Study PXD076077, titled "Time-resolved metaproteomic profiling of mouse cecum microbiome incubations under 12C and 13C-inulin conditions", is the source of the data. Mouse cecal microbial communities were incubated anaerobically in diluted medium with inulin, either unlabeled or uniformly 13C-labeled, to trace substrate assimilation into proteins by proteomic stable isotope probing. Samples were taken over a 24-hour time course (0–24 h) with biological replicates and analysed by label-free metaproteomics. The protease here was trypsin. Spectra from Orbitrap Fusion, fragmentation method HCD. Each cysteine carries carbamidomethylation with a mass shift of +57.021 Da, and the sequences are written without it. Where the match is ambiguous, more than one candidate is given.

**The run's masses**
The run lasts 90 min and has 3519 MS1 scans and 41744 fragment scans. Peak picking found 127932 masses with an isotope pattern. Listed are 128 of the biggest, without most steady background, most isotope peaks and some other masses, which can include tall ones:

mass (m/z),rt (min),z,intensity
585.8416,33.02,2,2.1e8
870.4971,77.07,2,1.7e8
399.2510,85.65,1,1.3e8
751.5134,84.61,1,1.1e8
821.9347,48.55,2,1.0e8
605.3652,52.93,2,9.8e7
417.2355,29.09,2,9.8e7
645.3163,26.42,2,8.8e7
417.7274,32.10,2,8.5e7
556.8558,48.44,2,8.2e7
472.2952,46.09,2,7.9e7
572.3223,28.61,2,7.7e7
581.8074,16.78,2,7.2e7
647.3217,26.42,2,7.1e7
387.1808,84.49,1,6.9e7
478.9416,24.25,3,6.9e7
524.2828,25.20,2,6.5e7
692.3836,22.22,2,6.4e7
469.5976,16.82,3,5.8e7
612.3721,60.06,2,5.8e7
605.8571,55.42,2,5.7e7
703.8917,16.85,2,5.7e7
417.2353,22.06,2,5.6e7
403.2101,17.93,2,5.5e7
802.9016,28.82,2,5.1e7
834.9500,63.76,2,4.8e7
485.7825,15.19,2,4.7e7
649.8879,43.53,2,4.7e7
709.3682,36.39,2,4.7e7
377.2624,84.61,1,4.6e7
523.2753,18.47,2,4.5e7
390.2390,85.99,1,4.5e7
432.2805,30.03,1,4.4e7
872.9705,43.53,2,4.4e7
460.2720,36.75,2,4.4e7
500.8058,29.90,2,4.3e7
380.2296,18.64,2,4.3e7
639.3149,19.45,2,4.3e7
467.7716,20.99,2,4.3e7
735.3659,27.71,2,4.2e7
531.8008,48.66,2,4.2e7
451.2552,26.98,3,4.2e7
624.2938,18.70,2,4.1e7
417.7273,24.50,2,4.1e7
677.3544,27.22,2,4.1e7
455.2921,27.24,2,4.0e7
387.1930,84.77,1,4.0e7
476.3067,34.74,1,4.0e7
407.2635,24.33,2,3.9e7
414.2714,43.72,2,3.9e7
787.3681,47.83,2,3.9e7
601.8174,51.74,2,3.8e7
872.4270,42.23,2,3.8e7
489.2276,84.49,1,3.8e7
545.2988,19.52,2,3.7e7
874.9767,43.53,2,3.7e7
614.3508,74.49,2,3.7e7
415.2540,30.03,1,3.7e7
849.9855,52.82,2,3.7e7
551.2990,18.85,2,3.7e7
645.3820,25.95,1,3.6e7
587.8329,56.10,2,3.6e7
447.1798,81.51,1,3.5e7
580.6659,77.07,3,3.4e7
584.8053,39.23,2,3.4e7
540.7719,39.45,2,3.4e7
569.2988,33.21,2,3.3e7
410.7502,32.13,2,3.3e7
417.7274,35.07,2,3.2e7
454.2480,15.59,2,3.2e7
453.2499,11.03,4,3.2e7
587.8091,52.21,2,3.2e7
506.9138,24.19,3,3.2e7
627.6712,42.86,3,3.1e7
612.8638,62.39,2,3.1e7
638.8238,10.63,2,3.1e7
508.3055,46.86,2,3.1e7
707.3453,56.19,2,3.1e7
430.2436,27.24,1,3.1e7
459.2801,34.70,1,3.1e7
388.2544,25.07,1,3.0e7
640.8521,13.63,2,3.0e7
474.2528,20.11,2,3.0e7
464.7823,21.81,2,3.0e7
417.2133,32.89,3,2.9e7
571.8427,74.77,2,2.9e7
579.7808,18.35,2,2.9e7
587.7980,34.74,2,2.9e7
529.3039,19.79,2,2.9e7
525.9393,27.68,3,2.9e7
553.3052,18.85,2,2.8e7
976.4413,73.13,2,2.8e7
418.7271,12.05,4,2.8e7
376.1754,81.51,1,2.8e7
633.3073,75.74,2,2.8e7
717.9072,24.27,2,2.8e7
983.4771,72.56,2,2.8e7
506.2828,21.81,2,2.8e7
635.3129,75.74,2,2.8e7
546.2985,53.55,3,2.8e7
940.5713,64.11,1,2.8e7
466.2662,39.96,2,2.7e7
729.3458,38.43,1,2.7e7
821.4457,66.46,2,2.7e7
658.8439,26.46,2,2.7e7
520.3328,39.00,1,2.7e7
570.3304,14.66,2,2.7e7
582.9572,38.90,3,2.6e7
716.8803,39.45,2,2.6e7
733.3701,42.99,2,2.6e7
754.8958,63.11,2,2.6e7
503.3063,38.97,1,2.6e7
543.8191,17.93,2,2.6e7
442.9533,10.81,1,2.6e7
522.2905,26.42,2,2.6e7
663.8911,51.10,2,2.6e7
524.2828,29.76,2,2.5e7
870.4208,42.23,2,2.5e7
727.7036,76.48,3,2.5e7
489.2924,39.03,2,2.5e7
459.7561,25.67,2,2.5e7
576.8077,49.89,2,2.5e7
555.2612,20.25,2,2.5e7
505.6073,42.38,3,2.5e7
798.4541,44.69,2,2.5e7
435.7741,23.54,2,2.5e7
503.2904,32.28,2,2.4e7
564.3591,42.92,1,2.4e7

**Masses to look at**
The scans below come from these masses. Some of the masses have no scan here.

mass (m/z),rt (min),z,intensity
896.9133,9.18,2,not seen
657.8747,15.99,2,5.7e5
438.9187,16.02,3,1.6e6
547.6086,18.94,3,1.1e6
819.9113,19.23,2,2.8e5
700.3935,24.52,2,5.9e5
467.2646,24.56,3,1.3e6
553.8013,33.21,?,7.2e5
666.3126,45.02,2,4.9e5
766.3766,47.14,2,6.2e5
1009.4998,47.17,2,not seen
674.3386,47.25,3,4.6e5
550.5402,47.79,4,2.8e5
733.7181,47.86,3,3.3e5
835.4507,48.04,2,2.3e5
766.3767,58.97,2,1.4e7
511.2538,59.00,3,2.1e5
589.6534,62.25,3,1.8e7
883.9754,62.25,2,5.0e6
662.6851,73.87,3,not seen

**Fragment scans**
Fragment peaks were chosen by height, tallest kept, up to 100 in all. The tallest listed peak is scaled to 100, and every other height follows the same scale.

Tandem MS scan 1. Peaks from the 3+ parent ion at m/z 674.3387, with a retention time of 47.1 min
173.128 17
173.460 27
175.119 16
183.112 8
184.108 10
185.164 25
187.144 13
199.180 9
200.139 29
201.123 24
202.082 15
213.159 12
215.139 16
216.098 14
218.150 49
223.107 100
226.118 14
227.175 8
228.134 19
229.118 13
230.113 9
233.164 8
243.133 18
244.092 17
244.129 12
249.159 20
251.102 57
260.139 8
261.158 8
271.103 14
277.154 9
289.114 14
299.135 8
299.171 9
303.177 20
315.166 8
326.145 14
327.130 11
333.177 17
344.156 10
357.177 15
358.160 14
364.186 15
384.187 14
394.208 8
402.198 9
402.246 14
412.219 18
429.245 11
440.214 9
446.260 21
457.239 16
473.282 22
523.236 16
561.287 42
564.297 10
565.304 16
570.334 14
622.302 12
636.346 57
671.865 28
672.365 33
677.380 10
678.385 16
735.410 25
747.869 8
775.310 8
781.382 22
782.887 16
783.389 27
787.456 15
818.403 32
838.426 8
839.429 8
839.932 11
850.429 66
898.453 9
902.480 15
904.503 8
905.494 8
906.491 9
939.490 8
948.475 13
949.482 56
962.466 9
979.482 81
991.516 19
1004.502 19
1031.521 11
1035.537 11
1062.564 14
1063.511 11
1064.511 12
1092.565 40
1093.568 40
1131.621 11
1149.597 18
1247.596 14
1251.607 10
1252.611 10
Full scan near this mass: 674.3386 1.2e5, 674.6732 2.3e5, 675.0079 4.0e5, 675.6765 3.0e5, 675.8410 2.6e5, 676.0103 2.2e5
Top hit: AGTNIADKSEEDLIDLDAK isolated at M+3
Match confidence: 99%
Peak annotations:
y2 218.150
y5 561.287
y2-H2O 200.139
y2-NH3 201.123
y14++ 781.382
y4 446.260
y3 333.177
b5 457.239
y8 902.480
y7 787.456
y11 1247.596
b4-H2O 326.145
b4-NH3 327.130
y9 1031.521
a5 429.245
b4 344.156
b5-NH3 440.214
b3 230.113
y3-H2O 315.166

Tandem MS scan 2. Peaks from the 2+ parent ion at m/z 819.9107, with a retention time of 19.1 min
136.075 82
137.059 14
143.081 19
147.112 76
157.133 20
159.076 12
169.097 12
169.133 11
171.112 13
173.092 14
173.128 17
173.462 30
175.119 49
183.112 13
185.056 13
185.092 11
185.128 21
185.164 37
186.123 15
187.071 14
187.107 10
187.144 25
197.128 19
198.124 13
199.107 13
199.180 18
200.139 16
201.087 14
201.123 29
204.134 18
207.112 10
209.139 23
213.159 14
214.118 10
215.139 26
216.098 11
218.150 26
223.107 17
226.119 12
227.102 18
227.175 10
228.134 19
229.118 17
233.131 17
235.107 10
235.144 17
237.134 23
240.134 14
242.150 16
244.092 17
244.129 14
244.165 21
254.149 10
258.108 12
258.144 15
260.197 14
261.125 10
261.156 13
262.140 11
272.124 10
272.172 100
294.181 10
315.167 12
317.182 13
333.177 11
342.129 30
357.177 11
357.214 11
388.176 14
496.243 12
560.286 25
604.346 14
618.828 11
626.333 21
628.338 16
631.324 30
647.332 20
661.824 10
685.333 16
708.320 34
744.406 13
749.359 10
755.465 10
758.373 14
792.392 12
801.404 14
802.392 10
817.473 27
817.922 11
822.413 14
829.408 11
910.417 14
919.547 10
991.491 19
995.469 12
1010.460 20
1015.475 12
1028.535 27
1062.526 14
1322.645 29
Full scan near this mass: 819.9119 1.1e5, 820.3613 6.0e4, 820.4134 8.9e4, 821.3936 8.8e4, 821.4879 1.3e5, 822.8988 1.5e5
Top hit: KSTPYAAQMAAETAAK
Match confidence: 90%
Peak annotations:
imm(Y) 136.075
y1 147.112
y13 1322.645
y2-NH3 201.123
y2 218.150
y10 991.491
y2-H2O 200.139
y11 1062.526
b2-H2O 198.124
b2-NH3 199.107
b3 317.182
y10++ 496.243
y8 792.392
y13++ 661.824

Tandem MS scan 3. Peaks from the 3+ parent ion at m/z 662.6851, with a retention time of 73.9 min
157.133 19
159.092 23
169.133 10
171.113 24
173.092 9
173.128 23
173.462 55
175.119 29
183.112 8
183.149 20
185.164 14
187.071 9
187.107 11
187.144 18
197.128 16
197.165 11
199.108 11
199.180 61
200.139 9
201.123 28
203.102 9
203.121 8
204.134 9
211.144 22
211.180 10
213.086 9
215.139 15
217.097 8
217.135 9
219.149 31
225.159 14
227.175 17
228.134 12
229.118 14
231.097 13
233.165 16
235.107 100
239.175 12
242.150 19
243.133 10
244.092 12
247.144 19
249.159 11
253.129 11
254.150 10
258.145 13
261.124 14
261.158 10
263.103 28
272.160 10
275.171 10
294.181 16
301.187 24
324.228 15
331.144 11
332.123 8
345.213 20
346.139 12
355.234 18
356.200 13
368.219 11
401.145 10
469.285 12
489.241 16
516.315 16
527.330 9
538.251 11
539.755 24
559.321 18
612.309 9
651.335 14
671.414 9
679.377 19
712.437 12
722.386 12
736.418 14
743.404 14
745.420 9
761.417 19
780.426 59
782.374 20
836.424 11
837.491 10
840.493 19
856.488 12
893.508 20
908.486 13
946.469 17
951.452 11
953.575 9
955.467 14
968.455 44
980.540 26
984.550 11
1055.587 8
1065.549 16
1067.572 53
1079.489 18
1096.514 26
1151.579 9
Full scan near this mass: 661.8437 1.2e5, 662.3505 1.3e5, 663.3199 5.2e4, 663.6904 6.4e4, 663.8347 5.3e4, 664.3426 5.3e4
Top hit: VFTPLLYSIDNYGNIQK isolated at M+1
Match confidence: 90%
Peak annotations:
a2 219.149
b2 247.144
y5 559.321
y2-NH3 258.145
y6 722.386
y8 951.452
y7 836.424
y2 275.171
b6 671.414
y10 1151.579

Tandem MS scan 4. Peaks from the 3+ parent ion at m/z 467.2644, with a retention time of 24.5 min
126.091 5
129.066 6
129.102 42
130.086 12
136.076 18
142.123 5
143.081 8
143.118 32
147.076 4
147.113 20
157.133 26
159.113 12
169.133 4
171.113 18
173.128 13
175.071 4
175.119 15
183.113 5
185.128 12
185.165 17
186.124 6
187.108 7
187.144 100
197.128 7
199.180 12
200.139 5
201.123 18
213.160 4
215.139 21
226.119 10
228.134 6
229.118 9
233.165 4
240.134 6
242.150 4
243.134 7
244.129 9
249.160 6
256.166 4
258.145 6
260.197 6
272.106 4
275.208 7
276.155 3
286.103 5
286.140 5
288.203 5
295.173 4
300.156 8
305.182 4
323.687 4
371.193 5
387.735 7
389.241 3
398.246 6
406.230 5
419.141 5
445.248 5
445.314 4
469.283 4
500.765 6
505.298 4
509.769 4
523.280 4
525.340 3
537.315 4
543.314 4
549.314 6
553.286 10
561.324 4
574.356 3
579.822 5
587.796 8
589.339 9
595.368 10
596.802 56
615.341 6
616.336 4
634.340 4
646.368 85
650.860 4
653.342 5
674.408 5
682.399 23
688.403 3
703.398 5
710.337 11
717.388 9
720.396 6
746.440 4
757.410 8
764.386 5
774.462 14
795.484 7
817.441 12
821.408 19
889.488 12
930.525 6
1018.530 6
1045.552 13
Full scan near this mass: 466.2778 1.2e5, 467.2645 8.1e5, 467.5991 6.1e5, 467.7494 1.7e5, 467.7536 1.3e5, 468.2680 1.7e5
Top hit: VAALDLNEEAVKK
Match confidence: 90%
Peak annotations:
y1-H2O 129.102
a2 143.118
y1 147.113
b2 171.113
y9 1045.552
y1-NH3 130.086
y7 817.441
y2 275.208
y11++ 615.341
y8 930.525
y6 703.398
y10++ 579.822
y9++ 523.280
b3 242.150
y4 445.314
y12++ 650.860
y5 574.356

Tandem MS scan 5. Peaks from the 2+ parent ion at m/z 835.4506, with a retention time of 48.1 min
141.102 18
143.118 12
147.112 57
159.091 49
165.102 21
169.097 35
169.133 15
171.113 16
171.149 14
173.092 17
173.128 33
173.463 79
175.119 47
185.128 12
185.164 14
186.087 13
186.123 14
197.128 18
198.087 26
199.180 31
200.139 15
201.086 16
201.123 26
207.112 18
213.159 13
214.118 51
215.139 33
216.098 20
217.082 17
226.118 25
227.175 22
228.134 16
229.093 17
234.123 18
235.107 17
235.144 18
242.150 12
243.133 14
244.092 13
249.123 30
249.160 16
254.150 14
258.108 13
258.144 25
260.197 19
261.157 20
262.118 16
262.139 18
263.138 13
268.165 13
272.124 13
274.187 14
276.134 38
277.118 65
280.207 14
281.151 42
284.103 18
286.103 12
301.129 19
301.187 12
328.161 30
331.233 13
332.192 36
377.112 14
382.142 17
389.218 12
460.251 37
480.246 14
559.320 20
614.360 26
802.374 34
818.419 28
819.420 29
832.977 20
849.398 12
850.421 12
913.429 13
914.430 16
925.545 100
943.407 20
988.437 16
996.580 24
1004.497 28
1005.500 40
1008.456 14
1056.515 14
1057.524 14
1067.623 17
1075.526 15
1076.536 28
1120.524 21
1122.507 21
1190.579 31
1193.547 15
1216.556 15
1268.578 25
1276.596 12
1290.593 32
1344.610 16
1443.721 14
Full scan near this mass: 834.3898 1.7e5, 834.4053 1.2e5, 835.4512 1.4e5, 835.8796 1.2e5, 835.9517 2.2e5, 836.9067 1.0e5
Top hit: LITCDAAPTLPLTQR
Match confidence: 90%
Peak annotations:
y8 925.545
y1 175.119
a2 199.180
y5 614.360
y9 996.580
b2 227.175
y10 1067.623
y13 1443.721

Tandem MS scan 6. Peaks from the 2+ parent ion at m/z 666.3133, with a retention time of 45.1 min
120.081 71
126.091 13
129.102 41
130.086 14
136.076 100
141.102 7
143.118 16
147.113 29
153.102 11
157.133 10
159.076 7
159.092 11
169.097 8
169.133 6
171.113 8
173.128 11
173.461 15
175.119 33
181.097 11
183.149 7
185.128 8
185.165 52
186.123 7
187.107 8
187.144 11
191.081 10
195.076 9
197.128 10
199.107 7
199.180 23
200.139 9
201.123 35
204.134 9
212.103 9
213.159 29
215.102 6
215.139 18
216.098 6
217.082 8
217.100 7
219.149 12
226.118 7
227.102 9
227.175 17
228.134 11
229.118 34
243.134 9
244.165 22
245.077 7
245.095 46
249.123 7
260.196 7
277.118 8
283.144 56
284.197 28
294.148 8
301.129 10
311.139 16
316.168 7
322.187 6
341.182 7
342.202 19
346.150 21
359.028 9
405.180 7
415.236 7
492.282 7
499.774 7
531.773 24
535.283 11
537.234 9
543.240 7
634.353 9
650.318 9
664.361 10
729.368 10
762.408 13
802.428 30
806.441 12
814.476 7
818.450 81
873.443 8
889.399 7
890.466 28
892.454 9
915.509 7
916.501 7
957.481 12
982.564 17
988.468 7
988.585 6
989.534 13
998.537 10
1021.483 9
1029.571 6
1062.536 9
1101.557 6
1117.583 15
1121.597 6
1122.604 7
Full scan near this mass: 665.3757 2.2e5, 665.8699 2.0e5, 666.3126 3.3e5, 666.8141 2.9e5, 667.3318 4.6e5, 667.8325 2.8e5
Top hit: YFEELIDQM[Oxidation]K
Match confidence: 99%
Peak annotations:
imm(Y) 136.076
imm(F) 120.081
a2 283.144
y1-H2O 129.102
y1 147.113
int. LID 342.202
b2 311.139
y1-NH3 130.086
y8-CH4SO 957.481
y8 1021.483
y5 650.318
y4 537.234
y2 294.148
y2-NH3 277.118
y3-NH3 405.180

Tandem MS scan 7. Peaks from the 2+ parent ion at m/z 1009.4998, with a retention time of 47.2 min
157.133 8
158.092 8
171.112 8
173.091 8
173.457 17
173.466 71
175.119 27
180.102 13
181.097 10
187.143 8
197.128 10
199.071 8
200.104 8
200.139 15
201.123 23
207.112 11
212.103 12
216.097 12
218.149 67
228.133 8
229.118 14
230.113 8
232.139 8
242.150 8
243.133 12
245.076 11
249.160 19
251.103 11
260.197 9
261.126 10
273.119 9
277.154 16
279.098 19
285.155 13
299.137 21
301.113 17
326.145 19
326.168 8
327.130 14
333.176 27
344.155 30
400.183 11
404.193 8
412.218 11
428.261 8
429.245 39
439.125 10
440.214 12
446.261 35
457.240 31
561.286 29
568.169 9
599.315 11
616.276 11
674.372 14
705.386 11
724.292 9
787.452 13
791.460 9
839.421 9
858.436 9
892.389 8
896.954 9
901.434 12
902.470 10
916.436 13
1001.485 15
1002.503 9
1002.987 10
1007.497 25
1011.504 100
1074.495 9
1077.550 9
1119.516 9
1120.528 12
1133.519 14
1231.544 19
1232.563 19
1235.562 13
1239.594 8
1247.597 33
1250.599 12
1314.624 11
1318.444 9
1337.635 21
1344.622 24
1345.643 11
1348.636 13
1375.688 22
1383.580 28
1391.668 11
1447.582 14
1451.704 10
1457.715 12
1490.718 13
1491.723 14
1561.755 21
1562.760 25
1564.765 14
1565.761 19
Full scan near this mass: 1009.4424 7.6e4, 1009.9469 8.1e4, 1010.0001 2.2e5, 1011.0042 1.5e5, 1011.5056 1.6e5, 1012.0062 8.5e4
Top hit: AGTNIADKSEEDLIDLDAK
Match confidence: 99%
Peak annotations:
y2 218.149
a5 429.245
y4 446.261
y11 1247.597
b5 457.240
b4 344.155
y5 561.286
y3 333.176
y14 M+1 1562.760
b13 1344.622
y2-NH3 201.123
y12 1375.688
y14 1561.755
b12 1231.544
b4-H2O 326.145
y2-H2O 200.139
y6 674.372
y13 M+1 1491.723
b4-NH3 327.130
y13 1490.718
y7 787.452
b3-H2O 212.103
b14 1457.715
b5-NH3 440.214
b12++ 616.276
int. GTN 273.119
b9 858.436
b3 230.113

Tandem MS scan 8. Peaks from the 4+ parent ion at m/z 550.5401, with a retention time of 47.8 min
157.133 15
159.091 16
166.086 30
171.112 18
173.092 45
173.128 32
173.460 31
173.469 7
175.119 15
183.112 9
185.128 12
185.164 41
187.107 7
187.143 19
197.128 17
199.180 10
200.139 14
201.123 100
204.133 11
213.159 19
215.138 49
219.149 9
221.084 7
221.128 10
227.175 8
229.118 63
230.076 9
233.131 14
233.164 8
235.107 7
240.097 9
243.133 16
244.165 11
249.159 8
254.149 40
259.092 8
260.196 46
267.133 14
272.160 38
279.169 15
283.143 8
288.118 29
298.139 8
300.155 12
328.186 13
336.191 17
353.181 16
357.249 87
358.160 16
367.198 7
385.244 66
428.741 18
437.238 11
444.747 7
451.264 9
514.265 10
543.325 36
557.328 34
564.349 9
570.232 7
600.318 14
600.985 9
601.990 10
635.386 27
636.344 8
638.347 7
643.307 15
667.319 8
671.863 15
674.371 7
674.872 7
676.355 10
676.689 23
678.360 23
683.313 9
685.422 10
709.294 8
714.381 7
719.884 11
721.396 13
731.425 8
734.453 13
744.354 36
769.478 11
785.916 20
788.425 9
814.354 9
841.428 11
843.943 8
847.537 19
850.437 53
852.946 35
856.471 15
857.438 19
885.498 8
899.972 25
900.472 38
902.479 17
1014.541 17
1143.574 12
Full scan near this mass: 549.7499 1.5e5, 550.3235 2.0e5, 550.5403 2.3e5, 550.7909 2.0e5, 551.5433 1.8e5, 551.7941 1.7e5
Top hit: TADLVEEVAKEEAEKPAEIK
Match confidence: 99%
Peak annotations:
y15++ 850.437
y2 260.196
b2 173.092
y7+++ 272.160
y16++ M+1 900.472
y5 557.328
b3 288.118
y16++ 899.972
y18+++ M+1 676.689
y14++ 785.916
y9 1014.541
int. VEE 358.160
y12++ 671.863
y5++ 279.169
y16+++ 600.318
int. DLV 328.186
y13++ 721.396
int. ADL 300.155
y15-H2O++ 841.428
y6 685.422
y18+++ 676.355
y11++ 636.344
int. PAE 298.139
y8 885.498

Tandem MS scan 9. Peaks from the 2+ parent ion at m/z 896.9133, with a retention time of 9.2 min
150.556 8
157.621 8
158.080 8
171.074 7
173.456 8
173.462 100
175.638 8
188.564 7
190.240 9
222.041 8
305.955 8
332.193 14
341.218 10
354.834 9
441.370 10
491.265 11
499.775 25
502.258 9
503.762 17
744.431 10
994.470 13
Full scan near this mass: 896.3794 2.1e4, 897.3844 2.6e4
Top hit: no reliable match

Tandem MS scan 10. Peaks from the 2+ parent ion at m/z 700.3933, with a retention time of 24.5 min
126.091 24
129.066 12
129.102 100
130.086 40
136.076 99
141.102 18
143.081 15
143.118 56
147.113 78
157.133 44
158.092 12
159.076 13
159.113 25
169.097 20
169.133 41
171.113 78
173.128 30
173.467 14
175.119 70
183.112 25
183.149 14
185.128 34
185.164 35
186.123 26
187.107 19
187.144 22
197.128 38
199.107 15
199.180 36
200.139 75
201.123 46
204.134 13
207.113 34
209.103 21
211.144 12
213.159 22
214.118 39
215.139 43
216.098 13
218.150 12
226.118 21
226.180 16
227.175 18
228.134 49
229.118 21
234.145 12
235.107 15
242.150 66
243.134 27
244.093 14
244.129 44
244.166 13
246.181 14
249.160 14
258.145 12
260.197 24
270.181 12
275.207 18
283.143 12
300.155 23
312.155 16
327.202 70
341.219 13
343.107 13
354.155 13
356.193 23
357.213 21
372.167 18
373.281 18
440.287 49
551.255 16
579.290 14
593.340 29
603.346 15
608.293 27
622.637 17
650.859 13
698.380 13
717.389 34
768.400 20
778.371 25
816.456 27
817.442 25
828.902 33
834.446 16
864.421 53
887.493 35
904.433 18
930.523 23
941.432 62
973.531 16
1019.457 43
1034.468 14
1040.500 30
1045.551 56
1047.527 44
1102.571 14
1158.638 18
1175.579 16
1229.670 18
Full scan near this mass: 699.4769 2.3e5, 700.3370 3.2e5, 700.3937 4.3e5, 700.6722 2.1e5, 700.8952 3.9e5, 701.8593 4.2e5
The same neutral mass as scan 4, in a different charge state and at about the same time. Shared peaks include scan 4's b2, b3, y1, y2, y7, y8, y9 and y12++.
Top hit: VAALDLNEEAVKK
Match confidence: 99%
Peak annotations:
y1-H2O 129.102
y1 147.113
b2 171.113
b3 242.150
a2 143.118
y9 1045.551
y1-NH3 130.086
y7 817.442
y8 930.523
y11 1229.670
y2 275.207
y10 1158.638
y12++ 650.859

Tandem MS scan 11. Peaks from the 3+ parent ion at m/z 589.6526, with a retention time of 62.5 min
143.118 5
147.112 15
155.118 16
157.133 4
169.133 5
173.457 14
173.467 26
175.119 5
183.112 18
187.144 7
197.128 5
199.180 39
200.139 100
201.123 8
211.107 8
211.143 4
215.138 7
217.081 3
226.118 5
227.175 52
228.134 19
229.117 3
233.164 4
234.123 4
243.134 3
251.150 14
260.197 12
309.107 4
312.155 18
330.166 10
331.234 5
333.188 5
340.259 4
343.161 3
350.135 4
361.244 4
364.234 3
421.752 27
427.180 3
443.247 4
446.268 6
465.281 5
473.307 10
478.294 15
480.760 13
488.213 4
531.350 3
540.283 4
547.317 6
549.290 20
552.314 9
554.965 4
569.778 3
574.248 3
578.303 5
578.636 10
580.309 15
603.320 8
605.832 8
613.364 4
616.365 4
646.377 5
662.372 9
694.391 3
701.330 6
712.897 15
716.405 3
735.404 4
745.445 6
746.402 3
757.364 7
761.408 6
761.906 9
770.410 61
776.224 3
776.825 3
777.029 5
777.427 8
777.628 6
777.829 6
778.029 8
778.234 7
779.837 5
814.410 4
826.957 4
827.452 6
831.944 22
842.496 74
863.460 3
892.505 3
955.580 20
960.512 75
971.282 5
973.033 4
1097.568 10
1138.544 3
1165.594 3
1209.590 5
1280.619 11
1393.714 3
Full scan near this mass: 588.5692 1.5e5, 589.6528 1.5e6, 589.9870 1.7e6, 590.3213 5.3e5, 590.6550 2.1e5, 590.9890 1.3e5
Top hit: NLDTLLHPQFDAAALK
Match confidence: 99%
Peak annotations:
a2 200.139
y9 960.512
y14++ 770.410
y10++ 549.290
b2 228.134
int. LDT-H2O 312.155
y1 147.112
y13++ 712.897
y9++ 480.760
y2 260.197
int. LDT 330.166
y10 1097.568
y5 473.307
y14-H2O++ M+1 761.906
y12++ 662.372
y11++ 605.832
b2-NH3 211.107
y14-H2O++ 761.408
y15++ M+1 827.452
int. TLLH 465.281
y3 331.234
int. LDTL 443.247
int. PQFD 488.213
y7 735.404
y10-H2O++ 540.283
y15++ 826.957
y8 863.460
b4-NH3 427.180
b3 343.161
int. LLH 364.234

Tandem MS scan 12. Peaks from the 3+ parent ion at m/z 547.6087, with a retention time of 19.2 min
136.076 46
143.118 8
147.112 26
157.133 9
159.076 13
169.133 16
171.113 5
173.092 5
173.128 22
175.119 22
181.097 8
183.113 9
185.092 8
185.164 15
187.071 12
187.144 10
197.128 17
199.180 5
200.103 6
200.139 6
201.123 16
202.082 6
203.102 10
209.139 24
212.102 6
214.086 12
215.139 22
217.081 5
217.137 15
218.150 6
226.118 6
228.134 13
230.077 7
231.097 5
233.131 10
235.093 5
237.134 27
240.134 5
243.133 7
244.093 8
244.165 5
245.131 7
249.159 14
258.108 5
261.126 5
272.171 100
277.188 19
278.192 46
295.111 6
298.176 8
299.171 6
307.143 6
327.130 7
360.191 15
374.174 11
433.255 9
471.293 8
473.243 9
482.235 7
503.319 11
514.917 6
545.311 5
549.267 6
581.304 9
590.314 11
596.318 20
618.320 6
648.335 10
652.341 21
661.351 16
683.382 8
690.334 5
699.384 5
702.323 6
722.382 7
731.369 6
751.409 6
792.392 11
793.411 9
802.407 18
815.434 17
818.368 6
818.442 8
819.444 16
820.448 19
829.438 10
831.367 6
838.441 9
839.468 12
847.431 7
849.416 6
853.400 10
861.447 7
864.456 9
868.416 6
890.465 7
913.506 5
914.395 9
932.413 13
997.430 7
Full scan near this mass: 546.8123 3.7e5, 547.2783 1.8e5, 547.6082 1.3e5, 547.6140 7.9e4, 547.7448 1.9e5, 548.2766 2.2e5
Top hit: HVPVYITEDM[Oxidation]VGHK
Match confidence: 80%
Runners-up: none of these (20%)
Peak annotations:
imm(Y) 136.076
b2 237.134
y1 147.112
a2 209.139
b5 596.318
y8 932.413
y8-H2O 914.395
b4 433.255
y8-CH4SO 868.416
y7 831.367
y6 702.323

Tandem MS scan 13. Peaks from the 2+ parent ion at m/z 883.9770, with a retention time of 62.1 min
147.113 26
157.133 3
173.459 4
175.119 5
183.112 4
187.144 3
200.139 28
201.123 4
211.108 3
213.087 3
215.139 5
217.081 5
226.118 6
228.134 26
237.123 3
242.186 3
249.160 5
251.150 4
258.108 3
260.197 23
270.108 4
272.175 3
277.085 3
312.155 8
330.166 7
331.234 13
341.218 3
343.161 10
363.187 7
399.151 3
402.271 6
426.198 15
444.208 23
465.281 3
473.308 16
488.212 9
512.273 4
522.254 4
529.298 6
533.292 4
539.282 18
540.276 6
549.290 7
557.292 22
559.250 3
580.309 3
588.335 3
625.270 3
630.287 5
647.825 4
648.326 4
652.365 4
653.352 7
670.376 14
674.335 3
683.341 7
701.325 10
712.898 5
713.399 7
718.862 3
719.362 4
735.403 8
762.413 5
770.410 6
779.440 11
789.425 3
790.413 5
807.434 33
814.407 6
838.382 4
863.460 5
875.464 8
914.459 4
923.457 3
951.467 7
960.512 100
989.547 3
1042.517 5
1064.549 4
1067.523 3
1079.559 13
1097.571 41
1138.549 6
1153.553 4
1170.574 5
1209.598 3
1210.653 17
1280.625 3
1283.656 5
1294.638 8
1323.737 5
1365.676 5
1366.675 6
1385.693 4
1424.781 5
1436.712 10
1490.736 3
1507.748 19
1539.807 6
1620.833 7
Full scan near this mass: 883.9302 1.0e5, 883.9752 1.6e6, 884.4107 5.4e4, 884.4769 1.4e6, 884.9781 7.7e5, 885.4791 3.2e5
The same neutral mass as scan 11, at another charge and at about the same time. Recurring here: scan 11's y5, y7, y8, y9, y10, y10++, y13++ and y14++.
Top hit: NLDTLLHPQFDAAALK
Match confidence: 99%
Peak annotations:
y9 960.512
y10 1097.571
b7 807.434
a2 200.139
b2 228.134
y1 147.113
y2 260.197
b4 444.208
b5 557.292
b14 1507.748
b5-H2O 539.282
y11 1210.653
y5 473.308
b4-H2O 426.198
b6 670.376
y10-H2O 1079.559
y3 331.234
a7 779.440
b13 1436.712
b3 343.161
int. PQFD 488.212
b11 1294.638
prec-NH3++ 875.464
int. LDT-H2O 312.155
y7 735.403
y10++ 549.290
int. LDT 330.166
b15 1620.833
b6-NH3 653.352
y13++ M+1 713.399
b12++ 683.341
int. PQ 226.118
y4 402.271
a5 529.298
y14++ 770.410
y14 1539.807
b12 M+1 1366.675
int. PQFDAA 630.287
y8 863.460
y12 1323.737
y13++ 712.898
b12 1365.676
y13 1424.781
int. DT 217.081
b7-NH3 790.413
int. TL 215.139
b11++ M+1 648.326
b6-H2O 652.365
int. LH 251.150
b11++ 647.825
b13++ M+1 719.362
b12-H2O++ 674.335
b13++ 718.862
y2-H2O 242.186
b2-NH3 211.108
int. TL-CO 187.144
b14-NH3 1490.736
int. DAA 258.108
int. PQFDA 559.250
y6 588.335
b7-H2O 789.425
int. TLLH 465.281

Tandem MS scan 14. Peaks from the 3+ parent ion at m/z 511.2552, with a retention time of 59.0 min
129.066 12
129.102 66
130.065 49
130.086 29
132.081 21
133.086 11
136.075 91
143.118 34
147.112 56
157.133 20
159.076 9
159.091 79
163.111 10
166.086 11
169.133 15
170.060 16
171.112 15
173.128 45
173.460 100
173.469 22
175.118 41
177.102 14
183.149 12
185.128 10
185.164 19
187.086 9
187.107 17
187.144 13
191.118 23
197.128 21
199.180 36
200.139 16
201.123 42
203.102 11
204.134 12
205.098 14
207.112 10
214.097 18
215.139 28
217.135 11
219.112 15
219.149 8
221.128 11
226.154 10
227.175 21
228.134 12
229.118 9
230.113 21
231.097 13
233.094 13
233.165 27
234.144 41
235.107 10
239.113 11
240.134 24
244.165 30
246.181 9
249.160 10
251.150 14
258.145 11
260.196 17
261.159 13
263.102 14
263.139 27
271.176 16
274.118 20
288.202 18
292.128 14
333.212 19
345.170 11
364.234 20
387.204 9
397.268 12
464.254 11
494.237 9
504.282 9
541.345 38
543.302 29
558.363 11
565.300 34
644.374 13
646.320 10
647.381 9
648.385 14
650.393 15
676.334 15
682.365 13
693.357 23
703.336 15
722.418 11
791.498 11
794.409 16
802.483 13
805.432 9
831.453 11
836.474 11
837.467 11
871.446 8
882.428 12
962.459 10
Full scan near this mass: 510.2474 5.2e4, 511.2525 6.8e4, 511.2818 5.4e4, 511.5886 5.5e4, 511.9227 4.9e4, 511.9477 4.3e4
Top hit: FGSLFDATQTMVSK
Match confidence: 99%
Peak annotations:
y1-H2O 129.102
y1 147.112
y2 234.144
y5 565.300
y1-NH3 130.086
y6 693.357
b3-H2O 274.118
y3 333.212
y7 794.409
y6-NH3 676.334
a2 177.102
b3 292.128
b2 205.098
y4 464.254
y9-H2O 962.459
b2-H2O 187.086
b4-H2O 387.204

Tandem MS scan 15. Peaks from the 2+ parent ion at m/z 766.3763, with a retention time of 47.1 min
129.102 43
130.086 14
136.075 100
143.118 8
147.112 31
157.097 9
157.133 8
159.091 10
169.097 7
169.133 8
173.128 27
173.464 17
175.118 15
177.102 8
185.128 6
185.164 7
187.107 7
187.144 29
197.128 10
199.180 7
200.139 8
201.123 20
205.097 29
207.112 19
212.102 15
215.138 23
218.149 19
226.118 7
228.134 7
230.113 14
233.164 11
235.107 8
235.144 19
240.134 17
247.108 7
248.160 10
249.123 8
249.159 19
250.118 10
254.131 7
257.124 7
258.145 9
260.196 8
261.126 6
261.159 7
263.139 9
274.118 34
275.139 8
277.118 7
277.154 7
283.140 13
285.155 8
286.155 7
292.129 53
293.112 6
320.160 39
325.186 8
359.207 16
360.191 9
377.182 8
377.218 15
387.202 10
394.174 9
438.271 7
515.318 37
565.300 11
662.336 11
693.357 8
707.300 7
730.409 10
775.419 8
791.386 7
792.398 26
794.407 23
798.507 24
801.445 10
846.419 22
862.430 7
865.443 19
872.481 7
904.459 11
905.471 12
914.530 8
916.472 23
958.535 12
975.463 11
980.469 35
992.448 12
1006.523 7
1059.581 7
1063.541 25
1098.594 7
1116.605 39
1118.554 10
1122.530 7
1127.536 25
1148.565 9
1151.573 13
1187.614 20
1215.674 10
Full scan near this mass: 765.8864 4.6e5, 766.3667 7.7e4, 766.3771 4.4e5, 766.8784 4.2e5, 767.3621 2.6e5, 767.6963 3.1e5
Same neutral mass as scan 14, at another charge, but 12 min earlier. Recurring here: scan 14's b2, b3, y1, y5, y6 and y7.
Top hit: FGSLFDATQTMVSK
Match confidence: 99%
Peak annotations:
b3 292.129
y1-H2O 129.102
y9 980.469
b3-H2O 274.118
y1 147.112
b2 205.097
y10 1127.536
y7 794.407
y8 865.443
y1-NH3 130.086
y5 565.300
b4-H2O 387.202
a2 177.102
y6 693.357

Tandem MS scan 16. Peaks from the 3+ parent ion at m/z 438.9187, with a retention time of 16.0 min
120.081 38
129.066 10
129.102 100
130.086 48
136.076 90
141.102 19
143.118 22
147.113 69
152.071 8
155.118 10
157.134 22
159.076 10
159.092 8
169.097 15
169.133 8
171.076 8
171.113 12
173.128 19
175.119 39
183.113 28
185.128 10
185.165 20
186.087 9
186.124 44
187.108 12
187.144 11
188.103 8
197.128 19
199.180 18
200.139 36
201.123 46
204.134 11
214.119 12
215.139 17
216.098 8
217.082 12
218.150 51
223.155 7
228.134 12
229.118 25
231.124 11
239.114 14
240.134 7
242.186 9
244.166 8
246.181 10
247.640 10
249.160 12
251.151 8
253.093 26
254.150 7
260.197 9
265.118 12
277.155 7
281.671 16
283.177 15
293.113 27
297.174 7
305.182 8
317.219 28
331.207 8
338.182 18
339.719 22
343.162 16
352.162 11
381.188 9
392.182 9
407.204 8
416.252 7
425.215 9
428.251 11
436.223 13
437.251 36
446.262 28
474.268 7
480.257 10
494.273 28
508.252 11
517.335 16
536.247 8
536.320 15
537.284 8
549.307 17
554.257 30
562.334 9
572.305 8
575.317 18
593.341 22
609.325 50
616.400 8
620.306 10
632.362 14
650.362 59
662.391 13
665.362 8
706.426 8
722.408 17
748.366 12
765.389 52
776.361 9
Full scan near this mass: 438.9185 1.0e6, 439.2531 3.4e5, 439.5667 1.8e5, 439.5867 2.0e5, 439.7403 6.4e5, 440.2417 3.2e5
Top hit: IKHDVLYEVAK
Match confidence: 99%
Peak annotations:
y1-H2O 129.102
imm(Y) 136.076
y1 147.113
y2 218.150
y5 609.325
y1-NH3 130.086
y2-NH3 201.123
y2-H2O 200.139
y3 317.219
y4 446.262
b4 494.273
b5 593.341
b9++ 549.307
y6 722.408
y4-H2O 428.251
int. HDV 352.162
b4++ 247.640
int. KHDV 480.257
int. YEV 392.182
int. KHD 381.188
b2 242.186
y9++ 537.284
b6 706.426
b5++ 297.174

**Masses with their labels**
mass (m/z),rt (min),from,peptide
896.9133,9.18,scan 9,unlabelled
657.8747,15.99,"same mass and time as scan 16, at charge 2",IKHDVLYEVAK
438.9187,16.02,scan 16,IKHDVLYEVAK
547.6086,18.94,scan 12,HVPVYITEDM[Oxidation]VGHK (uncertain)
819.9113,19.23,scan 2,KSTPYAAQMAAETAAK
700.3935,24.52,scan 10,VAALDLNEEAVKK
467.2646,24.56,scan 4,VAALDLNEEAVKK
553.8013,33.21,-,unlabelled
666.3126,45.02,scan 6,YFEELIDQM[Oxidation]K
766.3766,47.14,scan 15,FGSLFDATQTMVSK
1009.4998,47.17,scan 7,AGTNIADKSEEDLIDLDAK
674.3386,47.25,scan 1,AGTNIADKSEEDLIDLDAK isolated at M+3
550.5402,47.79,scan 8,TADLVEEVAKEEAEKPAEIK
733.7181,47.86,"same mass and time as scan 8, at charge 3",TADLVEEVAKEEAEKPAEIK
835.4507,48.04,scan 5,LITCDAAPTLPLTQR
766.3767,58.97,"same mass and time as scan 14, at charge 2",FGSLFDATQTMVSK
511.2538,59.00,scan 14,FGSLFDATQTMVSK
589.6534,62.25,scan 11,NLDTLLHPQFDAAALK
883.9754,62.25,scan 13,NLDTLLHPQFDAAALK
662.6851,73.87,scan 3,VFTPLLYSIDNYGNIQK isolated at M+1